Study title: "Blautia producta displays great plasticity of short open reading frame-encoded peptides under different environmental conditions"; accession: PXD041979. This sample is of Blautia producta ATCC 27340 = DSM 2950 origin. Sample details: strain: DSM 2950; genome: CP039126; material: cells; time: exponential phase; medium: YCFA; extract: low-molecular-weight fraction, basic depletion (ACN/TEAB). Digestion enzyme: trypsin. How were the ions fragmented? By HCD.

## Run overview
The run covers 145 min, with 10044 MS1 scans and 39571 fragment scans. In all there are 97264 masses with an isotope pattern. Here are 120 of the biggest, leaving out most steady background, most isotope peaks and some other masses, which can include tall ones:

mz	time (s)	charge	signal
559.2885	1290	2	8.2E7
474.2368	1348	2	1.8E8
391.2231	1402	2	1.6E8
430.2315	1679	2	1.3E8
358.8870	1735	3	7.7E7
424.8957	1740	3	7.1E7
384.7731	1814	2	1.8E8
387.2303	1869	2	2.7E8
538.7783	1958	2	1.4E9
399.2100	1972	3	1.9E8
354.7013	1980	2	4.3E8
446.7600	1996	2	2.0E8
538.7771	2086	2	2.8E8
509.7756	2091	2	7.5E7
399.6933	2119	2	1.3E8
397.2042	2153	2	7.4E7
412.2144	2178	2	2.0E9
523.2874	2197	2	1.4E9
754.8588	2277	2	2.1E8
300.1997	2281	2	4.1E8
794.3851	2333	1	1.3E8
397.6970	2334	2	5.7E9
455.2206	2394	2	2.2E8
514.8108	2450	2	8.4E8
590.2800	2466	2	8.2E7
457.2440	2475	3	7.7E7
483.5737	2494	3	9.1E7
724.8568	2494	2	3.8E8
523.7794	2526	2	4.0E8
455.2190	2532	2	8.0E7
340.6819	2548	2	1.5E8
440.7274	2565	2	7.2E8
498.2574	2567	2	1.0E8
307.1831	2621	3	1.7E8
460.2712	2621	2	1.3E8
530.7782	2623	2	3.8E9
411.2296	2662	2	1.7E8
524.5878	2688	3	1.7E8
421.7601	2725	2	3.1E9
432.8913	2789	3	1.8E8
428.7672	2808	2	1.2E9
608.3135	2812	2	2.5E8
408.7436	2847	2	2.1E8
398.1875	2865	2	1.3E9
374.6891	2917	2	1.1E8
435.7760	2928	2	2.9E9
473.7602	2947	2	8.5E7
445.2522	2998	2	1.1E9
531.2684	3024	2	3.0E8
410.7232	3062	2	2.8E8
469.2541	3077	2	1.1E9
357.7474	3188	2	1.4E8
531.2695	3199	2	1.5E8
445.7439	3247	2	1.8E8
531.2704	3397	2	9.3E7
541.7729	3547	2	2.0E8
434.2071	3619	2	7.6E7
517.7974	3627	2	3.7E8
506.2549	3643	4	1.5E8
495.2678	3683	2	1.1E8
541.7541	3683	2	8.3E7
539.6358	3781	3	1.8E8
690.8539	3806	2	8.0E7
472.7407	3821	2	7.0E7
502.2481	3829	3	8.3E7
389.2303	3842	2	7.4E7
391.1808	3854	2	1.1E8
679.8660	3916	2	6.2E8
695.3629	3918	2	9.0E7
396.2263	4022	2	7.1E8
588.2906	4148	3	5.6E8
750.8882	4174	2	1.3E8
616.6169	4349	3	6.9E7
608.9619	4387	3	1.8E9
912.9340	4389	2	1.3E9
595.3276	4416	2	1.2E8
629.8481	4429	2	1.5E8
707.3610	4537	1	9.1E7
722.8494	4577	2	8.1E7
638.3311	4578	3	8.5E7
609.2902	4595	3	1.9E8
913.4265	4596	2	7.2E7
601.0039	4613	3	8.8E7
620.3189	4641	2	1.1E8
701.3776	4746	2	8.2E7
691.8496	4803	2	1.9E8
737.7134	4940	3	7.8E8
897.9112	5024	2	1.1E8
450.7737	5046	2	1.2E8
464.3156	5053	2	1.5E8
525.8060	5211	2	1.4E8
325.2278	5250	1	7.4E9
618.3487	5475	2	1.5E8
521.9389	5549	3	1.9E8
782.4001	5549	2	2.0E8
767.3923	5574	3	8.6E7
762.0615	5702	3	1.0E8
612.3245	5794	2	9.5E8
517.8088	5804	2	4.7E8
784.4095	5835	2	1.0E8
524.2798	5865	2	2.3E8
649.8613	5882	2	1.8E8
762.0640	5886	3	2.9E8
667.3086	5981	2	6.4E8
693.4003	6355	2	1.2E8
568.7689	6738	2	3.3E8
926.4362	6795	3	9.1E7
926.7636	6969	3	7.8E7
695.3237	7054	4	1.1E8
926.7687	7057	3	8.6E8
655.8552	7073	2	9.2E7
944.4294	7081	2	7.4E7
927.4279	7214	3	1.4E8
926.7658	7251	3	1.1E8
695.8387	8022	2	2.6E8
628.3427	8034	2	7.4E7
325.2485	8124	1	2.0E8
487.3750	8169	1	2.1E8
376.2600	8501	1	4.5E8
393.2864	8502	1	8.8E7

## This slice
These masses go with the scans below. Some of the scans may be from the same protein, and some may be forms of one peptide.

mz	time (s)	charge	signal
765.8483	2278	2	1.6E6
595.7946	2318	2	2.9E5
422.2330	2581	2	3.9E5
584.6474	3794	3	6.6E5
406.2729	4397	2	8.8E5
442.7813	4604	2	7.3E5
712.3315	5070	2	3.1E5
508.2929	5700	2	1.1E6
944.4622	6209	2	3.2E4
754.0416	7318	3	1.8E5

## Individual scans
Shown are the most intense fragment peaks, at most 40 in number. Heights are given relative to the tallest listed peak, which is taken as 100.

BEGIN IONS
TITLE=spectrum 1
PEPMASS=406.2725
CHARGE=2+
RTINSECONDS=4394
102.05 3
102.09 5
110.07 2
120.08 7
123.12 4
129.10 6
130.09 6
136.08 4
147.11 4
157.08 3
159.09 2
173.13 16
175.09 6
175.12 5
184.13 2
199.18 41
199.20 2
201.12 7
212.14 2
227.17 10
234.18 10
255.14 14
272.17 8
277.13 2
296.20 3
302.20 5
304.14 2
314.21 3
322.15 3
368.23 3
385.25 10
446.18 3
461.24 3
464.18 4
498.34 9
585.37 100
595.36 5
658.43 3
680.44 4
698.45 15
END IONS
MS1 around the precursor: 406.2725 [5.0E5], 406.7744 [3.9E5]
Fragment annotation: y1 +R 175.12, y2 +P 272.17, y3 +L 385.25, y4 +I 498.34, y5 +S 585.37, y6 +L 698.45, b2 +LL 227.17, b3 +S 314.21, y2-NH3 255.14, y3-NH3 368.23, y6-H2O 680.44, b3-H2O 296.20, a2 199.18, LS-CO internal 173.13, LS internal 201.12
Best hit: LLSILPR [99%]
Source protein: V-type ATP synthase beta chain (ntpB_1, A0ABZ0UHK1)

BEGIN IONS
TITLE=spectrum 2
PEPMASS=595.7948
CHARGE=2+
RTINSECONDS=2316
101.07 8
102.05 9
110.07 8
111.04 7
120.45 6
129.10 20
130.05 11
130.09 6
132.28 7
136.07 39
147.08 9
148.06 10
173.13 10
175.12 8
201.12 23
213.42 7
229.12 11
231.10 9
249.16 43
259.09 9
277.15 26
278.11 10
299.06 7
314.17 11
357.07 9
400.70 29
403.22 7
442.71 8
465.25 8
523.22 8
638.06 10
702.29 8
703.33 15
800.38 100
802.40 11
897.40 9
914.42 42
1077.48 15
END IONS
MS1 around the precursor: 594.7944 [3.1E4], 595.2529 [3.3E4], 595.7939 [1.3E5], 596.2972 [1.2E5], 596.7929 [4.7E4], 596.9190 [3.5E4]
Fragment annotation: y1 +R 175.12, y6 703.33, y7 +P 800.38, y7(2+) 400.70, y8 +N 914.42, y9 +Y 1077.48, b2 +IY 277.15, y8-NH3 897.40, a2 249.16, EV-CO internal 201.12, EV internal 229.12, YN internal 278.11, imm. E 102.05, imm. Y 136.07
Best hit: IYNPGENEVR [90%]
Source protein: ABC transporter ATP-binding protein (GXM18_01070, A0ABX6JFZ4)

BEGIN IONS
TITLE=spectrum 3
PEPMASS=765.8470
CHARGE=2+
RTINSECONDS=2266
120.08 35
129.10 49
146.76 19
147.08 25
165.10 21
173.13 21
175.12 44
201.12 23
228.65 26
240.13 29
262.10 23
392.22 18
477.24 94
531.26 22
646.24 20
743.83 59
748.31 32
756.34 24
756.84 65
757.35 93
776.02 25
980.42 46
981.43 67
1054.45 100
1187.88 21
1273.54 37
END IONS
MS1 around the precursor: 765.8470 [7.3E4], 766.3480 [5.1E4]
Fragment annotation: no assignments
Best hit: none found

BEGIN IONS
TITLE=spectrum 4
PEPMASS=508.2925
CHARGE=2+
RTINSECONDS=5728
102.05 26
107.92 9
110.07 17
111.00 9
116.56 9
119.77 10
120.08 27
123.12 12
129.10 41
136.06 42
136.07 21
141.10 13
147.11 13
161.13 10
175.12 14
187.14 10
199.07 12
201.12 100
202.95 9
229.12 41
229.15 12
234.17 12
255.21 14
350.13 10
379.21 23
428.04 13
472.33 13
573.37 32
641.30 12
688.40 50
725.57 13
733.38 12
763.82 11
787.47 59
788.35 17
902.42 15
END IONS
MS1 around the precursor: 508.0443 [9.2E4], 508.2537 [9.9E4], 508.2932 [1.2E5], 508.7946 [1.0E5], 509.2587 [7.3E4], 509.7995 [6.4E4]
Fragment annotation: y1 +R 175.12, y4 +LIA 472.33, y5 +T 573.37, y6 +D 688.40, y7 +V 787.47, b2 +DI 229.12, a2 201.12
Best hit: DIVDTLIAR [99%]
Source protein: Uncharacterized protein (GXM18_21420, A0ABX6JCF3)

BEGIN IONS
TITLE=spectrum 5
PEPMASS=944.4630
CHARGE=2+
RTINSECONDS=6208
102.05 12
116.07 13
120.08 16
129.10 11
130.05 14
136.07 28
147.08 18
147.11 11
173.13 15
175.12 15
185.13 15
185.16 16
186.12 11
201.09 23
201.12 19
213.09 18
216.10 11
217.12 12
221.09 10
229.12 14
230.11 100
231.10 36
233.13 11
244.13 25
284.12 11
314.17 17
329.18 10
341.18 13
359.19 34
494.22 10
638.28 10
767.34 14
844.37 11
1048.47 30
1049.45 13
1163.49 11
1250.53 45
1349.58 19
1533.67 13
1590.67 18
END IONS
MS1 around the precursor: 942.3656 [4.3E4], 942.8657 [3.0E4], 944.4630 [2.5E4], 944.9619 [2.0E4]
Fragment annotation: y1 +R 175.12, y6 844.37, y8 +GF 1048.47, y9 +D 1163.49, y10 +S 1250.53, y11 +V 1349.58, y13 +PS 1533.67, y13(2+) 767.34, b2 +LA 185.13, GPSV internal 341.18, imm. F 120.08, imm. Y 136.07
Best hit: LAIGPSVSDGFYYDIDR [99%]
Source protein: Threonine--tRNA ligase (thrZ, A0ABZ0U7N2)

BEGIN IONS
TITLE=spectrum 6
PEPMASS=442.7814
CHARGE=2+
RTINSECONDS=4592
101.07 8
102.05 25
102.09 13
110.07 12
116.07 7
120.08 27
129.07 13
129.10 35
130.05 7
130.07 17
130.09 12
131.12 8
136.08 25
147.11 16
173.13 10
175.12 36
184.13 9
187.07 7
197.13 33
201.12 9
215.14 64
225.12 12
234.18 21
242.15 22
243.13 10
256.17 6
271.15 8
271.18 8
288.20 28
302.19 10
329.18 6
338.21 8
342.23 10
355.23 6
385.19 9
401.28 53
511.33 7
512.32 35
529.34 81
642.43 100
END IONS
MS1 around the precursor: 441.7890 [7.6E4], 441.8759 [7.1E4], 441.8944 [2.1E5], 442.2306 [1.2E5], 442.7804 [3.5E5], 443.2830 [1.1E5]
Fragment annotation: y1 +R 175.12, y2 +L 288.20, y3 +I 401.28, y4 +Q 529.34, y5 +L 642.43, b2 +EI 243.13, y2-NH3 271.18, y4-H2O 511.33, y4-NH3 512.32, b2-H2O 225.12, b3-H2O 338.21, a1 102.05, a2 215.14, LQ internal 242.15, ILQ internal 355.23, imm. Q 101.07
Best hit: EILQILR [95%]
Source protein: ABC transporter ATP-binding protein (GXM18_01070, A0ABX6JFZ4)

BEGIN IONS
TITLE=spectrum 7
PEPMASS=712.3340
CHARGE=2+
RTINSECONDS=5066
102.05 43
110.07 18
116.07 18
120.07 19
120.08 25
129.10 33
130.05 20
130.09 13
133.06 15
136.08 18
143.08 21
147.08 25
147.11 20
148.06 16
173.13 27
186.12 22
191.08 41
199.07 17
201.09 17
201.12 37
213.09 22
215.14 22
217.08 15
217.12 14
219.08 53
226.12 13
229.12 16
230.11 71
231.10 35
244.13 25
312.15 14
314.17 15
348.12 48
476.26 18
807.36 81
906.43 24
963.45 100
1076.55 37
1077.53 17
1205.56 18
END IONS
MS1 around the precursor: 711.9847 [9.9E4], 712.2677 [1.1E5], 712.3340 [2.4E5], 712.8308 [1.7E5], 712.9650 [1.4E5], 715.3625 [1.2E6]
Fragment annotation: y4 476.26, y7 +SED 807.36, y8 +V 906.43, y9 +G 963.45, y10 +L 1076.55, y11 +E 1205.56, b2 +SM 219.08, b3 +E 348.12, a2 191.08, GVS-H2O internal 226.12, GVS internal 244.13, imm. E 102.05
Best hit: SMELGVSEDMLGR [99%]
Source protein: V-type ATP synthase beta chain (ntpB_1, A0ABZ0UHK1)

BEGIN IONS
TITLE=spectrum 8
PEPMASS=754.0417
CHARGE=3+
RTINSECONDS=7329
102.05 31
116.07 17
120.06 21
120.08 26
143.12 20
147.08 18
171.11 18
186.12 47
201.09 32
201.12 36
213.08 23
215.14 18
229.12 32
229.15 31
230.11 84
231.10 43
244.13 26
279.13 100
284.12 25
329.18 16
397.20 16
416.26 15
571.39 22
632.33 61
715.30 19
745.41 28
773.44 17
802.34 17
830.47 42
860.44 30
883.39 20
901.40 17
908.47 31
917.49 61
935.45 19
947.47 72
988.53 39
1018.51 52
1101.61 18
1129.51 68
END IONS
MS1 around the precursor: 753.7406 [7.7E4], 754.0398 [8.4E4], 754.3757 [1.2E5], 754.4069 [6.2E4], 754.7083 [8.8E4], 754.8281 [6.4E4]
Fragment annotation: y4 416.26, y6 +SE 632.33, y7 +I 745.41, y8 +D 860.44, y9 +S 947.47, y10 +A 1018.51, b6 715.30, b7 +S 802.34, b8 +V 901.40, b10 +LD 1129.51, b8-H2O 883.39, a1 102.05
Best hit: EYDHAVSVLDIASDISEGLAR [99%]
Source protein: Threonine--tRNA ligase (thrZ, A0ABZ0U7N2)

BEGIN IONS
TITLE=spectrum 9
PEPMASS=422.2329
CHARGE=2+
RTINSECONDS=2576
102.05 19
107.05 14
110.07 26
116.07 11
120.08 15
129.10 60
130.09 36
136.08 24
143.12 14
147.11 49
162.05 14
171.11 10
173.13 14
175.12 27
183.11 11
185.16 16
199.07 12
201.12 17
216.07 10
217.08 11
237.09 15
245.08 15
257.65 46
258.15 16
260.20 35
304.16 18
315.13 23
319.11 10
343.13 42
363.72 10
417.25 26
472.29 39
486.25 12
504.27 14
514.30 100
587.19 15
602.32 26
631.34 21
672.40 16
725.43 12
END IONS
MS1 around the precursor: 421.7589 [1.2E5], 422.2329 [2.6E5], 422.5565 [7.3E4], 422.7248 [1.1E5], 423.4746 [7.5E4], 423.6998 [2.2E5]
Fragment annotation: y1 +R 175.12, y2 +E 304.16, y3 +I 417.25, y4 +P 514.30, y4(2+) 257.65, b2 +ES 217.08, b2-H2O 199.07, a1 102.05
Best hit: ESLPIER [99%]
Source protein: Threonine--tRNA ligase (thrZ, A0ABZ0U7N2)

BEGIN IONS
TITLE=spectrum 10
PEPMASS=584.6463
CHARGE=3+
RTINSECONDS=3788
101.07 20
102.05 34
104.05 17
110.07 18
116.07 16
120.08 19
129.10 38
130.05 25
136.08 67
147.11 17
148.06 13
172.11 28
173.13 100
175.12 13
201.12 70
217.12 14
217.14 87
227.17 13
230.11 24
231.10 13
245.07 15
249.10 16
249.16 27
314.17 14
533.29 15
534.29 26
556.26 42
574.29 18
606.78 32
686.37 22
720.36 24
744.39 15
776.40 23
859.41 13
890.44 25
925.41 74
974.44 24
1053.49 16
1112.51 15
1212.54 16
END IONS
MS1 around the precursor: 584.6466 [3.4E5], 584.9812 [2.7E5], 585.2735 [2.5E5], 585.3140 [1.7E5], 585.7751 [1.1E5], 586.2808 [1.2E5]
Fragment annotation: y1 +R 175.12, y5 574.29, y7 +GI 744.39, y8 +D 859.41, y9 +D 974.44, y10(2+) +H 556.26, y11 +T 1212.54, y11(2+) 606.78, y14(2+) +ILI 776.40, b2 +TV 201.12, a2 173.13, IAE internal 314.17, imm. Q 101.07, imm. E 102.05, imm. H 110.07
Best hit: TVILITHDDGIAEQAR [99%]
Source protein: ABC transporter ATP-binding protein (GXM18_01070, A0ABX6JFZ4)

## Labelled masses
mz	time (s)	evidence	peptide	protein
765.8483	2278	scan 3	not assigned	-
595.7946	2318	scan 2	IYNPGENEVR	ABC transporter ATP-binding protein (A0ABX6JFZ4)
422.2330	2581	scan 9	ESLPIER	thrZ
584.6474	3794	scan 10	TVILITHDDGIAEQAR	ABC transporter ATP-binding protein (A0ABX6JFZ4)
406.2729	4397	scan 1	LLSILPR	V-type ATP synthase beta chain (A0ABZ0UHK1)
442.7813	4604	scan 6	EILQILR	ABC transporter ATP-binding protein (A0ABX6JFZ4)
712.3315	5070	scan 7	SMELGVSEDMLGR	V-type ATP synthase beta chain (A0ABZ0UHK1)
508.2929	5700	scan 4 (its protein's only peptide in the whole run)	DIVDTLIAR	Uncharacterized protein (A0ABX6JCF3) (rests on one peptide)
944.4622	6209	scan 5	LAIGPSVSDGFYYDIDR	thrZ
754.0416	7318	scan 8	EYDHAVSVLDIASDISEGLAR	thrZ

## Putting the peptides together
- Scans 1 and 7: 2 peptides of V-type ATP synthase beta chain (ntpB_1, A0ABZ0UHK1). These scans cover residues 76-88 and 433-439 of its 457 residues.
- Scans 2, 6 and 10: 3 peptides of ABC transporter ATP-binding protein (GXM18_01070, A0ABX6JFZ4). These scans cover residues 13-22, 182-188 and 196-211 of its 240 residues.
- Scans 5, 8 and 9: 3 peptides of Threonine--tRNA ligase (thrZ, A0ABZ0U7N2). These scans cover residues 12-32, 91-107 and 129-135 of its 643 residues.